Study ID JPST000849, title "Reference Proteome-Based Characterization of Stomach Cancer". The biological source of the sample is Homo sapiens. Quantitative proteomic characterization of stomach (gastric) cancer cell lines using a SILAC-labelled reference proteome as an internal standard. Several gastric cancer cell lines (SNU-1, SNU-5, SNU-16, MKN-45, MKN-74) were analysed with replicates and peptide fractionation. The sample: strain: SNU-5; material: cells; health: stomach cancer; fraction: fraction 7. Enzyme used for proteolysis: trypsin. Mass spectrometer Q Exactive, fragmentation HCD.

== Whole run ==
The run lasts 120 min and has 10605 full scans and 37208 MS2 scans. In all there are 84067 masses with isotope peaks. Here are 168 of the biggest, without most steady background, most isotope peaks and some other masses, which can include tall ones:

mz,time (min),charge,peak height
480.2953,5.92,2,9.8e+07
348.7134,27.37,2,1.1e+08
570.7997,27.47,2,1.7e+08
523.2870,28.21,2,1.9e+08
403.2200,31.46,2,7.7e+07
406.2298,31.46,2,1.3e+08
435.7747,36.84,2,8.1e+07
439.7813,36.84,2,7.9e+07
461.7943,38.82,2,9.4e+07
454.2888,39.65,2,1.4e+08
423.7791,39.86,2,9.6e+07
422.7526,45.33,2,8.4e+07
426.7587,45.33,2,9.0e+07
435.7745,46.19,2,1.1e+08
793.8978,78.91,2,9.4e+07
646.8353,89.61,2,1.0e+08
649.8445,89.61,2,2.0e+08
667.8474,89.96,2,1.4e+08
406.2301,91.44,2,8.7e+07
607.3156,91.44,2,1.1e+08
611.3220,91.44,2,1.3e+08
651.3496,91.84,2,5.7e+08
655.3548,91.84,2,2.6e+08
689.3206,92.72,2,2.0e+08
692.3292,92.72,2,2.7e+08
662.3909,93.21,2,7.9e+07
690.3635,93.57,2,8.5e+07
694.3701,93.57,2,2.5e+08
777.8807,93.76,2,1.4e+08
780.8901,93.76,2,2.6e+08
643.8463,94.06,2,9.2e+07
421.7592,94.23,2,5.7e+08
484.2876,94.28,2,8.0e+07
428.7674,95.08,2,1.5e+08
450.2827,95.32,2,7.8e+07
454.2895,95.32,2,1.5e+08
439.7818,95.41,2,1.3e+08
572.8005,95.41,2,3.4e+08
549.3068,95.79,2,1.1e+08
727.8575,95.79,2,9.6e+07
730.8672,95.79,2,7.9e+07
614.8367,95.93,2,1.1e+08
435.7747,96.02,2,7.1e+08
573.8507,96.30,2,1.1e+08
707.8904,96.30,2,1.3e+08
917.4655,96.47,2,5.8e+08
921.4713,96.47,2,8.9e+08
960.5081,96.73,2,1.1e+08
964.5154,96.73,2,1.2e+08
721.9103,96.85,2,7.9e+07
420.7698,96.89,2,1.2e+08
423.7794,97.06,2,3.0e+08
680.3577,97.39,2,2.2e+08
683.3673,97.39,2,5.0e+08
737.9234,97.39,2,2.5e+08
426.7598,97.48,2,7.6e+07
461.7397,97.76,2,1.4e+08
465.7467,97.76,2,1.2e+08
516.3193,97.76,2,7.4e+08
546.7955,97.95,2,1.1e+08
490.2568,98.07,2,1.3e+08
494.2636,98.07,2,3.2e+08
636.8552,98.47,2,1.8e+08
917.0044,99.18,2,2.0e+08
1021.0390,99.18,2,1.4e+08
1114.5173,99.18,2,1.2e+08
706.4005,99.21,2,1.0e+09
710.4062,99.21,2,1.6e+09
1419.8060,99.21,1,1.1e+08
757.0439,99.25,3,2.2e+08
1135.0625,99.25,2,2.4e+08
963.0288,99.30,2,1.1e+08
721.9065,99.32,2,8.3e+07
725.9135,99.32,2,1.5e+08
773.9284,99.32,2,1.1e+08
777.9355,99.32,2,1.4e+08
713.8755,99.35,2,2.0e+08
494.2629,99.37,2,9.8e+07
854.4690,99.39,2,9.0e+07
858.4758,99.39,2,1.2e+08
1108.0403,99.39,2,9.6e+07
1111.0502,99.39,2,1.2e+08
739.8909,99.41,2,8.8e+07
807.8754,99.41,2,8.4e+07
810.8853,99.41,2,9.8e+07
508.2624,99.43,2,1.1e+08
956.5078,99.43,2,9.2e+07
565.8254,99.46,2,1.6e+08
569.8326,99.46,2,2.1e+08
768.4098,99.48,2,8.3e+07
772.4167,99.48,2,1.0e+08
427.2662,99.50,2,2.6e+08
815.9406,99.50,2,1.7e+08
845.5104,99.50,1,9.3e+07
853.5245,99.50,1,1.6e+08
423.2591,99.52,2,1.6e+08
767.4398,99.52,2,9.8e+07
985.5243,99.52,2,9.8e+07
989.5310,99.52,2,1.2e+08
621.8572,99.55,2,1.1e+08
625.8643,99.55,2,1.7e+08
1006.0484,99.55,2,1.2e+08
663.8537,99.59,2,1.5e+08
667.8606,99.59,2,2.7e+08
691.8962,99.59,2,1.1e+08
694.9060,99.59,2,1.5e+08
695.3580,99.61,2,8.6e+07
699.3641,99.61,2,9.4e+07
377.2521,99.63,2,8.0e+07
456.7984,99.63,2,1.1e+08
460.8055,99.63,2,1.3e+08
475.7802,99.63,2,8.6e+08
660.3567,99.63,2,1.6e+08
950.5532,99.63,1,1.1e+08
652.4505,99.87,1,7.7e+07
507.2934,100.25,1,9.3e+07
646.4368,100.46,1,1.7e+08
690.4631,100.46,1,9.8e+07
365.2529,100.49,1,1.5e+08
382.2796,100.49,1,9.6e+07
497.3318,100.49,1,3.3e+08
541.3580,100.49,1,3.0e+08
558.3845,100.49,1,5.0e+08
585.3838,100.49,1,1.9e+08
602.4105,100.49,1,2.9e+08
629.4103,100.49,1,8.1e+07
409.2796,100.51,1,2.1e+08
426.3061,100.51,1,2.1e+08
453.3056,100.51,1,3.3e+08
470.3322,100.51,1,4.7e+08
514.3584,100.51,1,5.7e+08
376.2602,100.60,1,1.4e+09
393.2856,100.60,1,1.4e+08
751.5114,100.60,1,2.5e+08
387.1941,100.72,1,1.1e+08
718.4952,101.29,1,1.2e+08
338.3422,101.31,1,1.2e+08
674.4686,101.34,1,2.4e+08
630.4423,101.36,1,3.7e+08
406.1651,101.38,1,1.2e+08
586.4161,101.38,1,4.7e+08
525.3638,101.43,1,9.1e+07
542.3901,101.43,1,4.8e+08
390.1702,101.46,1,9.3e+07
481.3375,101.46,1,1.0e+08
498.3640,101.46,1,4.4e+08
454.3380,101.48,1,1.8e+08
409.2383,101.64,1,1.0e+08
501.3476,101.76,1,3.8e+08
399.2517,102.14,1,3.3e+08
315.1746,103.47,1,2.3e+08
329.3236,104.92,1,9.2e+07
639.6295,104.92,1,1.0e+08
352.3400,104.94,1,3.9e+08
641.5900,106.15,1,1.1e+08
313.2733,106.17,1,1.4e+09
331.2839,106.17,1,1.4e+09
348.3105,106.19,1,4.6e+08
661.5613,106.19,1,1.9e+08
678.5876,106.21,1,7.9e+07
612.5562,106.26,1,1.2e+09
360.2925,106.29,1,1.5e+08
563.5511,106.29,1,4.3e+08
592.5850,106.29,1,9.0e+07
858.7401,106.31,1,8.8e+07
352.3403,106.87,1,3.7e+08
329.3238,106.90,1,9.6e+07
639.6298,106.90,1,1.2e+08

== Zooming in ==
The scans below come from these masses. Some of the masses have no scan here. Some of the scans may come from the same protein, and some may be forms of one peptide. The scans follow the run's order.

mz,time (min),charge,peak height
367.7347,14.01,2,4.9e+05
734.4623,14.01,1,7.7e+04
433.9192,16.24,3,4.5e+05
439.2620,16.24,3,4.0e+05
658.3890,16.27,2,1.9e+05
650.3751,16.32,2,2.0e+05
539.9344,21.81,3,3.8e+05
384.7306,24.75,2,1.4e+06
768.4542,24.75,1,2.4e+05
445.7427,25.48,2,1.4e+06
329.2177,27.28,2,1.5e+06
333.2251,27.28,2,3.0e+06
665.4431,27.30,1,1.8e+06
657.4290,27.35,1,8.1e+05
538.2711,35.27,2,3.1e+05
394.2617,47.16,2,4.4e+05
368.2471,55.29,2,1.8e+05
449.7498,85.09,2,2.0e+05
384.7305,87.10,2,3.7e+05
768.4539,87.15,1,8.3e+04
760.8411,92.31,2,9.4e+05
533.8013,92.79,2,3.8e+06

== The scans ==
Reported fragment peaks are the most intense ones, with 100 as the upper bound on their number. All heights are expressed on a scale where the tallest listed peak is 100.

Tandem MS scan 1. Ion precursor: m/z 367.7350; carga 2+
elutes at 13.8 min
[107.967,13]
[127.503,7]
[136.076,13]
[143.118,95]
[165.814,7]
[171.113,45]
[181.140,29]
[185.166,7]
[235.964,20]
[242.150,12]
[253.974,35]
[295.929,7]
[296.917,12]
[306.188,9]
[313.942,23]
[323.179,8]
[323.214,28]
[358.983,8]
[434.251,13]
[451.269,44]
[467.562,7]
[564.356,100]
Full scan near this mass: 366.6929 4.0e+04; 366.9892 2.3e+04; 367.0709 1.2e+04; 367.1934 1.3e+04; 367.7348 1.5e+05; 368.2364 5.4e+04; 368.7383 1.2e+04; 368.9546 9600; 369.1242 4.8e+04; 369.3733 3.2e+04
Labelled peaks: y1 +R(+6) = 181.140; y3 +AA = 323.214; y4 +Q = 451.269; y5 +L = 564.356; b2 +AV = 171.113; y3-NH3 = 306.188; y4-NH3 = 434.251; a2 = 143.118; int(LQ) = 242.150
Possible peptides:
1. AVLQAAR(+6): very strong

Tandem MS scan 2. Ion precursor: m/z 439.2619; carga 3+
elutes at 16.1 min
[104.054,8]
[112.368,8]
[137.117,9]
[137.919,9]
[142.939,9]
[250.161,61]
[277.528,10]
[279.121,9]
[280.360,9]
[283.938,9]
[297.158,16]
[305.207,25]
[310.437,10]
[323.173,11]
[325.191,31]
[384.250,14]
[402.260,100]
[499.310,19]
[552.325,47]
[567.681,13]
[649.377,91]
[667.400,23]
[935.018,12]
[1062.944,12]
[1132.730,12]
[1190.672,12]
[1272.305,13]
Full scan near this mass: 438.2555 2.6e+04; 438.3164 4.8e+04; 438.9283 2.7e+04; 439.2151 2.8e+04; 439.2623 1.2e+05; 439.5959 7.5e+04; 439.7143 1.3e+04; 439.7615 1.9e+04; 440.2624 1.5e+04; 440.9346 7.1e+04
Labelled peaks: y5 = 552.325; y6 +P = 649.377; y6²⁺ = 325.191; b3 +K(+8)PA = 305.207; b4 +P = 402.260; b5 +P = 499.310; b5²⁺ = 250.161; b7 +PA = 667.400; y1-H2O = 137.117; b4-H2O = 384.250; int(PQA) = 297.158; int(PPQ) = 323.173
Possible peptides:
1. K(+8)PAPPPAPPQATK(+8): strong

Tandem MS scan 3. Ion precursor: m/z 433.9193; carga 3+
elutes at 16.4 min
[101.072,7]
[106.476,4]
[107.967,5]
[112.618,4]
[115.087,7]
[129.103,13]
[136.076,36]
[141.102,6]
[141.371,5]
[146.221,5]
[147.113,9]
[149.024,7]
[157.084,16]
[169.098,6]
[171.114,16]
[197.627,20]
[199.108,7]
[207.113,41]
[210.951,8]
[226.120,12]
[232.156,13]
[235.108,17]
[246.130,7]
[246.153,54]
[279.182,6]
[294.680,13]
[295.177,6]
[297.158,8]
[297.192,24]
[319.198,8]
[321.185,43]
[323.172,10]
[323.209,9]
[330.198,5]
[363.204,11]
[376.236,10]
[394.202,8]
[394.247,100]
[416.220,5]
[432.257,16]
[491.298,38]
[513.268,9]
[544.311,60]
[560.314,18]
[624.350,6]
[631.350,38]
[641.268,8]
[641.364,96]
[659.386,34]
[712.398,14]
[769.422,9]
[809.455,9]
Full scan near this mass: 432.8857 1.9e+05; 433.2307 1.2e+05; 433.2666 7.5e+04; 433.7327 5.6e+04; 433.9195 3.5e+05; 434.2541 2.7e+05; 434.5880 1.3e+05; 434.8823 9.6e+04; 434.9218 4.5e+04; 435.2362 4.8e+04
Labelled peaks: y1 +K = 147.113; y3 +AT = 319.198; y5 +PQ = 544.311; y6 +P = 641.364; y6²⁺ = 321.185; y7 +A = 712.398; y8 +P = 809.455; b3 +KPA = 297.192; b4 +P = 394.247; b4²⁺ = 197.627; b5 +P = 491.298; b5²⁺ = 246.153; b6²⁺ +P = 294.680; b7 +A = 659.386; b7²⁺ = 330.198; y1-H2O = 129.103; b3-H2O = 279.182; b4-H2O = 376.236; int(PA-CO) = 141.102; int(PA) = 169.098; int(PQ) = 226.120; int(PQA) = 297.158; int(PPQ) = 323.172; int(PAPP) = 363.204; imm(Q) = 101.072
Possible peptides:
1. KPAPPPAPPQATK: very strong

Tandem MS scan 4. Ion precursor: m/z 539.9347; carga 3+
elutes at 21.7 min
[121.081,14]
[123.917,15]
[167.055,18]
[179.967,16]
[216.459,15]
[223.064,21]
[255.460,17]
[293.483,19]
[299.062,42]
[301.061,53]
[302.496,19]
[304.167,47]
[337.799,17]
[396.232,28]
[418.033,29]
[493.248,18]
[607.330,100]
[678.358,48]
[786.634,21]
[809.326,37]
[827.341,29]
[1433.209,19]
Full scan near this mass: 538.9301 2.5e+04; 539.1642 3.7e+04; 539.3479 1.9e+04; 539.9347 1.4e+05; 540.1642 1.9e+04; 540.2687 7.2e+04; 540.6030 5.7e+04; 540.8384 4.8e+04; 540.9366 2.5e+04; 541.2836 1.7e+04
Labelled peaks: y4 = 396.232; y6 +PN = 607.330; y6²⁺ = 304.167; y7 +A = 678.358; b7 = 827.341; y5-NH3 = 493.248; b7-H2O = 809.326
Possible peptides:
1. SNIHC(cam)NTIAPNAGSR(+6): strong

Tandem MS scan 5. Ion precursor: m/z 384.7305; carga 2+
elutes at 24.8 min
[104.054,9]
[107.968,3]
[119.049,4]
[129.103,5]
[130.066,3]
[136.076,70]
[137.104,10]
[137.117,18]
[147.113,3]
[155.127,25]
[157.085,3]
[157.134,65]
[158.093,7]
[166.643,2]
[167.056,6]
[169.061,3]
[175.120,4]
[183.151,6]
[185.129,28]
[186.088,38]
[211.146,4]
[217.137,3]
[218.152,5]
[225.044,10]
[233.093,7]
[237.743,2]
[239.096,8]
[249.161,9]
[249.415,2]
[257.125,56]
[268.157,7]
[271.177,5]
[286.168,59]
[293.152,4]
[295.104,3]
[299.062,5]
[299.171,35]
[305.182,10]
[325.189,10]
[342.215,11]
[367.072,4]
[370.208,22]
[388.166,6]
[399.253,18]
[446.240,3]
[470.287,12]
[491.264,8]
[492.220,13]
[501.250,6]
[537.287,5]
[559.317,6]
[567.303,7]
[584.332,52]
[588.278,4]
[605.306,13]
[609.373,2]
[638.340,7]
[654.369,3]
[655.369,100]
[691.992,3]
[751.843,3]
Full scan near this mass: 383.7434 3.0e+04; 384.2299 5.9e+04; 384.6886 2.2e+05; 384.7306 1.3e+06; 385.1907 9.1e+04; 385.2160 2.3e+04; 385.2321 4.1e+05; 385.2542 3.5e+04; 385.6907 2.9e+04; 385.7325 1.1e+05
Labelled peaks: y1 +K(+8) = 155.127; y2 +M = 286.168; y3 +I = 399.253; y4 +A = 470.287; y5 +N = 584.332; y6 +A = 655.369; b2 +IA = 185.129; b3 +N = 299.171; b4 +A = 370.208; y1-H2O = 137.117; y2-H2O = 268.157; y5-NH3 = 567.303; y6-NH3 = 638.340; a2 = 157.134; a3 = 271.177; a4 = 342.215; int(AN-CO) = 158.093; int(AN) = 186.088; int(ANA) = 257.125; imm(M) = 104.054
Possible peptides:
1. IANAIMK(+8): very strong

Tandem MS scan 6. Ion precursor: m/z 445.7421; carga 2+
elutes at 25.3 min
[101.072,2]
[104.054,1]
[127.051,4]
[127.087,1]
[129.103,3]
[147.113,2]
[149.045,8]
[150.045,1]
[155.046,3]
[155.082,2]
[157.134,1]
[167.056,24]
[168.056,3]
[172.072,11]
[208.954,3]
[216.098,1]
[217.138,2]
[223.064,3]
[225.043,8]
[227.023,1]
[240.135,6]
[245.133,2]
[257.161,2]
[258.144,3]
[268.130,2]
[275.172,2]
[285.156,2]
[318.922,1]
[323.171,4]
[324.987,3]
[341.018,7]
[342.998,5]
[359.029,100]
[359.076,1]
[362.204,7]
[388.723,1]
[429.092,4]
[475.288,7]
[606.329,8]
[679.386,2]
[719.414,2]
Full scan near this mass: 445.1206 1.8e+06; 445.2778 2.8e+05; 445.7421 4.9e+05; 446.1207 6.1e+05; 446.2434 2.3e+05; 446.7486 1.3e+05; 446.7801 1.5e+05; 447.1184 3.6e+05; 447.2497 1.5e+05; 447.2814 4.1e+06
Labelled peaks: y1 +K = 147.113; y2 +Q = 275.172; y3 +S = 362.204; y4 +L = 475.288; y5 +M = 606.329; y6 +I = 719.414; b2 +GN = 172.072; b3 +I = 285.156; y1-H2O = 129.103; y2-NH3 = 258.144; b2-NH3 = 155.046; b3-NH3 = 268.130; a3 = 257.161; imm(Q) = 101.072; imm(M) = 104.054
Possible peptides:
1. GNIMLSQK: very strong

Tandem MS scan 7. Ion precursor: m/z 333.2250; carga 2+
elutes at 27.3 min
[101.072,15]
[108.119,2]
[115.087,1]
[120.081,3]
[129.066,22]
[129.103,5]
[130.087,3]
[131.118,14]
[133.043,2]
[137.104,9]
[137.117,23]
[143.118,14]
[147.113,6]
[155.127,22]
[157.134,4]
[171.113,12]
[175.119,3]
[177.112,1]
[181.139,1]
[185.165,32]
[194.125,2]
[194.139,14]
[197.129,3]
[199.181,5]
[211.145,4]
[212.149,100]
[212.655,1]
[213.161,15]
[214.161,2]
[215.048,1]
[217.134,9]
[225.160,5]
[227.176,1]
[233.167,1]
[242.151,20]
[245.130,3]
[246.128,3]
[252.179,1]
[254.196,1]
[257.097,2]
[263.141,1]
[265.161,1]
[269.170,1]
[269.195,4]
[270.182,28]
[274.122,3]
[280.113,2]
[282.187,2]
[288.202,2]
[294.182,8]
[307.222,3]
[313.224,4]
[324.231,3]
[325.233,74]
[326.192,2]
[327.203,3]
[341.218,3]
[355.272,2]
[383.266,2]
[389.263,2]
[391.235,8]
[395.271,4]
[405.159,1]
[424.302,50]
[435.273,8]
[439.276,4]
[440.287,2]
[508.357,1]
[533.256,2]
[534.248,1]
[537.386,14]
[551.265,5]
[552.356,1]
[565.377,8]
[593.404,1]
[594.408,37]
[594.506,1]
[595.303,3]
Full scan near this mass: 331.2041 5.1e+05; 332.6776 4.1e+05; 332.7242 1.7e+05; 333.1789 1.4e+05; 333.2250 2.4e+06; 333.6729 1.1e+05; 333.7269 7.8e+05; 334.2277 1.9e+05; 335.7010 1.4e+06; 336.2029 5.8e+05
Labelled peaks: y1 +K(+8) = 155.127; y2 +G = 212.149; y3 +I = 325.233; y4 +V = 424.302; y4²⁺ = 212.655; y5 +L = 537.386; y5²⁺ = 269.195; y6 +G = 594.408; b2 +AG = 129.066; b3 +L = 242.151; b4 +V = 341.218; y1-H2O = 137.117; y2-H2O = 194.139; y3-H2O = 307.222; a2 = 101.072; a4 = 313.224; int(GL-CO) = 143.118; int(GL) = 171.113; int(LV-CO) = 185.165; int(LV) = 213.161; int(GLV) = 270.182; int(GLVI) = 383.266; int(LV) M+1 = 214.161
Possible peptides:
1. AGLVIGK(+8): very strong

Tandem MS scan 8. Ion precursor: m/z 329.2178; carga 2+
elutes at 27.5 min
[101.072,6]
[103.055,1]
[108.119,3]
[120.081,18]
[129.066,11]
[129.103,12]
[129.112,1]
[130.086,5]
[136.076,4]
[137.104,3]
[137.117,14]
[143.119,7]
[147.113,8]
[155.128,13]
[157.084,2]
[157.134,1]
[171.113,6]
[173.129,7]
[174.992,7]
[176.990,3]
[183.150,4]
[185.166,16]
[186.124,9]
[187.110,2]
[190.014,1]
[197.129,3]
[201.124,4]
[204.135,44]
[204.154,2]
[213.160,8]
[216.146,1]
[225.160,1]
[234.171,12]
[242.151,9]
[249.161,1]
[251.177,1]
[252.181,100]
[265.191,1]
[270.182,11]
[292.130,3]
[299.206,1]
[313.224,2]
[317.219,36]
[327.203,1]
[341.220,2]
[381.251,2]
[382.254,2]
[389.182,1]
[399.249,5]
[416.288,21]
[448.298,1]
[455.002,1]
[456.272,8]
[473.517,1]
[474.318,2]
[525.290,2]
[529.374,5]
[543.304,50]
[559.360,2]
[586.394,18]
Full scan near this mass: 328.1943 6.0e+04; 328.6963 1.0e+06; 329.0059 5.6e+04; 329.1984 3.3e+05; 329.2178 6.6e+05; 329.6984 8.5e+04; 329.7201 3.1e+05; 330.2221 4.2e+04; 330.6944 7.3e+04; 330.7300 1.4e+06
Relative to scan 7, the neutral mass is about 8.01 Da lighter. Shared peaks include that scan's b2, b3 and b4. Moved by the same mass: scan 7's y1 to 147.113, y2 to 204.135, y3 to 317.219, y4 to 416.288, y5 to 529.374.
Labelled peaks: y1 +K = 147.113; y2 +G = 204.135; y3 +I = 317.219; y4 +V = 416.288; y5 +L = 529.374; y5²⁺ = 265.191; y6 +G = 586.394; b2 +AG = 129.066; b3 +L = 242.151; b4 +V = 341.220; y1-H2O = 129.103; y1-NH3 = 130.086; y2-H2O = 186.124; y2-NH3 = 187.110; a2 = 101.072; a4 = 313.224; int(GLV) = 270.182
Possible peptides:
1. AGLVIGK: very strong

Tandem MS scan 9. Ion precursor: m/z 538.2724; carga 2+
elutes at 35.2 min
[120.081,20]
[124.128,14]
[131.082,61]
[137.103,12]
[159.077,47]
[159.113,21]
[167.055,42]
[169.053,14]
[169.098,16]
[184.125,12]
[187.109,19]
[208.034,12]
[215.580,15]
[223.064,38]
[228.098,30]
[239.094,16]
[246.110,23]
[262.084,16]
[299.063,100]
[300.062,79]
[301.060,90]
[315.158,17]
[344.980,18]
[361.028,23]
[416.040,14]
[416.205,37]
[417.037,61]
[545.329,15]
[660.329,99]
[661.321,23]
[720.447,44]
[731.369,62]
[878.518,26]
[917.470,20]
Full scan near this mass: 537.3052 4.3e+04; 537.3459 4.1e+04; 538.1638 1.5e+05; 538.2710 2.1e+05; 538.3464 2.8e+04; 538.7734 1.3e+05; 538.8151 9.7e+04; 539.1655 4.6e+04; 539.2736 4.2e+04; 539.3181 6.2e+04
Labelled peaks: y2 +C(cam)K(+8) = 315.158; y3 +T = 416.205; y6 +APF = 731.369; y8 +SV = 917.470; b2 +SA = 159.077; b3 +S = 246.110; b7 = 660.329; b3-H2O = 228.098; a2 = 131.082; imm(F) = 120.081
Possible peptides:
1. SASVAPFTC(cam)K(+8): very strong

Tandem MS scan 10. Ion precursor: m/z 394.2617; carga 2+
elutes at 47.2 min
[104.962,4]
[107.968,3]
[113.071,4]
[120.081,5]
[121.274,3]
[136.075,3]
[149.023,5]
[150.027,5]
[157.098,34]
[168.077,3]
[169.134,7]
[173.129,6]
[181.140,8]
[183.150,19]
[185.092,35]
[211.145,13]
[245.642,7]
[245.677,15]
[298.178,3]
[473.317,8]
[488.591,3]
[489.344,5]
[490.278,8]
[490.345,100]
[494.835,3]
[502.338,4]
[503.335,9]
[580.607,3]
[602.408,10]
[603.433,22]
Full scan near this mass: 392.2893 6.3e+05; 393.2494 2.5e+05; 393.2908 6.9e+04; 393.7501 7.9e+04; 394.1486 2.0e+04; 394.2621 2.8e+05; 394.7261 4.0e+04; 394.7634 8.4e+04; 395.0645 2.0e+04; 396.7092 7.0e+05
Labelled peaks: y1 +R(+6) = 181.140; y4 +PIV = 490.345; y4²⁺ = 245.677; y5 +L = 603.433; b2 +SP = 185.092; b3 +L = 298.178; y4-NH3 = 473.317; a2 = 157.098; int(PL-CO) = 183.150; int(PL) = 211.145
Possible peptides:
1. SPLPIVR(+6): moderate

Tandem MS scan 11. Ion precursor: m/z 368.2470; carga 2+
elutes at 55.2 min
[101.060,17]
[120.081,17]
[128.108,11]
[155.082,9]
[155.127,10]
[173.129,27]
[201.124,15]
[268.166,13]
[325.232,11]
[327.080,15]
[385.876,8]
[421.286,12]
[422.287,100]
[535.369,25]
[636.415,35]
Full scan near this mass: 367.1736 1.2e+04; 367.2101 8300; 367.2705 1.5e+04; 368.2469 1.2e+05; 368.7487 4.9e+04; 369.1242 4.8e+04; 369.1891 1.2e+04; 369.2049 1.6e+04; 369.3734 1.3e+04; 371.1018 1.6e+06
Labelled peaks: y1 +K(+8) = 155.127; y3 +GL = 325.232; y4 +P = 422.287; y5 +L = 535.369; y6 +T = 636.415; b2 +VT = 201.124; a2 = 173.129; int(PG) = 155.082; int(LPG) = 268.166
Possible peptides:
1. VTLPGLK(+8): very strong

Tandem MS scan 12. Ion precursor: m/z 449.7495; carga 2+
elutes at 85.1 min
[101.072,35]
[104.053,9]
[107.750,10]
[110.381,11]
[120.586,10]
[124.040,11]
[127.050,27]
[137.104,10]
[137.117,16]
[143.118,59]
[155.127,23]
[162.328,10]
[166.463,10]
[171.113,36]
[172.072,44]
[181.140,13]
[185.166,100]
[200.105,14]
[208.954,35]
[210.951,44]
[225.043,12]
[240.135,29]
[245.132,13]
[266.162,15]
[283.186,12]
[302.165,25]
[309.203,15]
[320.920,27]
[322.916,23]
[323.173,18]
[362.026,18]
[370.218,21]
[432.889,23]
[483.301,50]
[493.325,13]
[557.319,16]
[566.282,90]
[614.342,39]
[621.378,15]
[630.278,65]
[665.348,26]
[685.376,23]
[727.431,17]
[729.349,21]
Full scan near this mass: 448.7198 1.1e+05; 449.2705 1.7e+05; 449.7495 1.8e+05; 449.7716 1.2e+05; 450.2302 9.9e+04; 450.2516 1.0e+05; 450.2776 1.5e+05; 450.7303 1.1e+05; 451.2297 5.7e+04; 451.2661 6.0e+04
Relative to scan 6, this peptide measures about 8.01 Da heavier. The peaks in common include that scan's b2. Shifted by that mass: scan 6's y1 to 155.127, y2 to 283.186, y3 to 370.218, y4 to 483.301, y5 to 614.342.
Labelled peaks: y1 +K(+8) = 155.127; y2 +Q = 283.186; y3 +S = 370.218; y4 +L = 483.301; y5 +M = 614.342; y6 +I = 727.431; b2 +GN = 172.072; y1-H2O = 137.117; y2-NH3 = 266.162; imm(Q) = 101.072; imm(M) = 104.053
Possible peptides:
1. GNIMLSQK(+8): very strong

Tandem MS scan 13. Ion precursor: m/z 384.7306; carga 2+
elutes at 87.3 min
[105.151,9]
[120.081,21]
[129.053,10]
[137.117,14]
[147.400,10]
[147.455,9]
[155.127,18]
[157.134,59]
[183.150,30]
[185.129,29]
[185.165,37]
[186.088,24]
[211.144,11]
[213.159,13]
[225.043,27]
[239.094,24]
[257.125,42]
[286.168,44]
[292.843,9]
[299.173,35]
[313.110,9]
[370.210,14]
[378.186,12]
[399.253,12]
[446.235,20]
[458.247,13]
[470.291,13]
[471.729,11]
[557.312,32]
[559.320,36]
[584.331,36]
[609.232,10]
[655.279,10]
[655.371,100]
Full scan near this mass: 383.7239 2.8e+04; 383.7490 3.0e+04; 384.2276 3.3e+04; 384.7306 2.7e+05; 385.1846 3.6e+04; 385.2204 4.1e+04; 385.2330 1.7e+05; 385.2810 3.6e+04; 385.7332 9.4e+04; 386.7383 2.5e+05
The same precursor as scan 5, but 63 min later. Shared peaks include scan 5's b3, b4, y1, y2, y3, y4, y5 and y6.
Labelled peaks: y1 +K(+8) = 155.127; y2 +M = 286.168; y3 +I = 399.253; y4 +A = 470.291; y5 +N = 584.331; y6 +A = 655.371; b2 +IA = 185.129; b3 +N = 299.173; b4 +A = 370.210; y1-H2O = 137.117; a2 = 157.134; int(AN) = 186.088; int(ANA) = 257.125
Possible peptides:
1. IANAIMK(+8): very strong

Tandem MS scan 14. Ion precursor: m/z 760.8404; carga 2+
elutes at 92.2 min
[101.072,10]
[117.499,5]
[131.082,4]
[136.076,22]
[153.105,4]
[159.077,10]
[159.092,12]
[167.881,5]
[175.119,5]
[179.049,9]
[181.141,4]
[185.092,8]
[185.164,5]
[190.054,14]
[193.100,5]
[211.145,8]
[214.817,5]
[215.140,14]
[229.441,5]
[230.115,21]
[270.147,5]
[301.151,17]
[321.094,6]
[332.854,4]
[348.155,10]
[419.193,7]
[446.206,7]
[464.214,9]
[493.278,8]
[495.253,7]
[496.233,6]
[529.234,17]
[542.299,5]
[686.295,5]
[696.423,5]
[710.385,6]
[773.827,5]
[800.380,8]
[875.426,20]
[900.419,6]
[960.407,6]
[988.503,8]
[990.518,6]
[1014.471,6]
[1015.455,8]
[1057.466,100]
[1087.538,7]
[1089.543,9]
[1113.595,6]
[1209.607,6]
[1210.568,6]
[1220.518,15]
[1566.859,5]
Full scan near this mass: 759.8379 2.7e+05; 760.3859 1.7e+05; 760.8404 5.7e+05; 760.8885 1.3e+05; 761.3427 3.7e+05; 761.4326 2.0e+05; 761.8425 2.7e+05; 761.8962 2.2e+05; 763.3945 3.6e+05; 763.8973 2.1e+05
Labelled peaks: y1 +R(+6) = 181.141; y4 +SPQ = 493.278; y6 +FC(cam) = 800.380; y7 +C(cam) = 960.407; y8 +P = 1057.466; y8²⁺ = 529.234; y9 +Y = 1220.518; b2 +TG = 159.077; b3 +A = 230.115; b4 +A = 301.151; b5 +Y = 464.214; b5-H2O = 446.206; a2 = 131.082; int(SP) = 185.092; imm(Q) = 101.072; imm(Y) = 136.076
Possible peptides:
1. TGAAYPC(cam)FC(cam)SPQR(+6): very strong

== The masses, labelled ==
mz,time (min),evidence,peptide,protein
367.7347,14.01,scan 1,AVLQAAR(+6),HYOU1 (or a close relative)
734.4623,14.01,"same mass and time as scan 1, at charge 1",AVLQAAR(+6),HYOU1 (or a close relative)
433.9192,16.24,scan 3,KPAPPPAPPQATK,ZC3H18
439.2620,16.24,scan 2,K(+8)PAPPPAPPQATK(+8),ZC3H18
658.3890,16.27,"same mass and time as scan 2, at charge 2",K(+8)PAPPPAPPQATK(+8),ZC3H18
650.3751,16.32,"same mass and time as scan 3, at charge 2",KPAPPPAPPQATK,ZC3H18
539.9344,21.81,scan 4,SNIHC(cam)NTIAPNAGSR(+6),HSD17B4
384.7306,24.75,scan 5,IANAIMK(+8),FH
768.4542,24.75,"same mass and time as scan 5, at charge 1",IANAIMK(+8),FH
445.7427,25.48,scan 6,GNIMLSQK,HSD17B4
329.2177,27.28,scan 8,AGLVIGK,KHSRP (or a close relative)
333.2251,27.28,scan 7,AGLVIGK(+8),KHSRP (or a close relative)
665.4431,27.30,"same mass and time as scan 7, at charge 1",AGLVIGK(+8),KHSRP (or a close relative)
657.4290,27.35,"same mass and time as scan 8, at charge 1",AGLVIGK,KHSRP (or a close relative)
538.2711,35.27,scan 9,SASVAPFTC(cam)K(+8),NUP153
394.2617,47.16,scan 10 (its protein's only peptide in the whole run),SPLPIVR(+6) (uncertain),"NCAPD2, if the peptide is right (rests on one peptide)"
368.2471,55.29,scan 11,VTLPGLK(+8),SMCHD1
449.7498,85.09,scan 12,GNIMLSQK(+8),HSD17B4
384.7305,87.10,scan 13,IANAIMK(+8),FH
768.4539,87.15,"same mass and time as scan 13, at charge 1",IANAIMK(+8),FH
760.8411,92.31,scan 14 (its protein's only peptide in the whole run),TGAAYPC(cam)FC(cam)SPQR(+6),EARS2 (rests on one peptide)
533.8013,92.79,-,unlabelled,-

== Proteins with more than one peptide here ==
- Scans 4, 6 and 12: 2 peptides of Peroxisomal multifunctional enzyme type 2 (HSD17B4, P51659). These scans cover residues 185-199 and 718-725 of its 736 residues.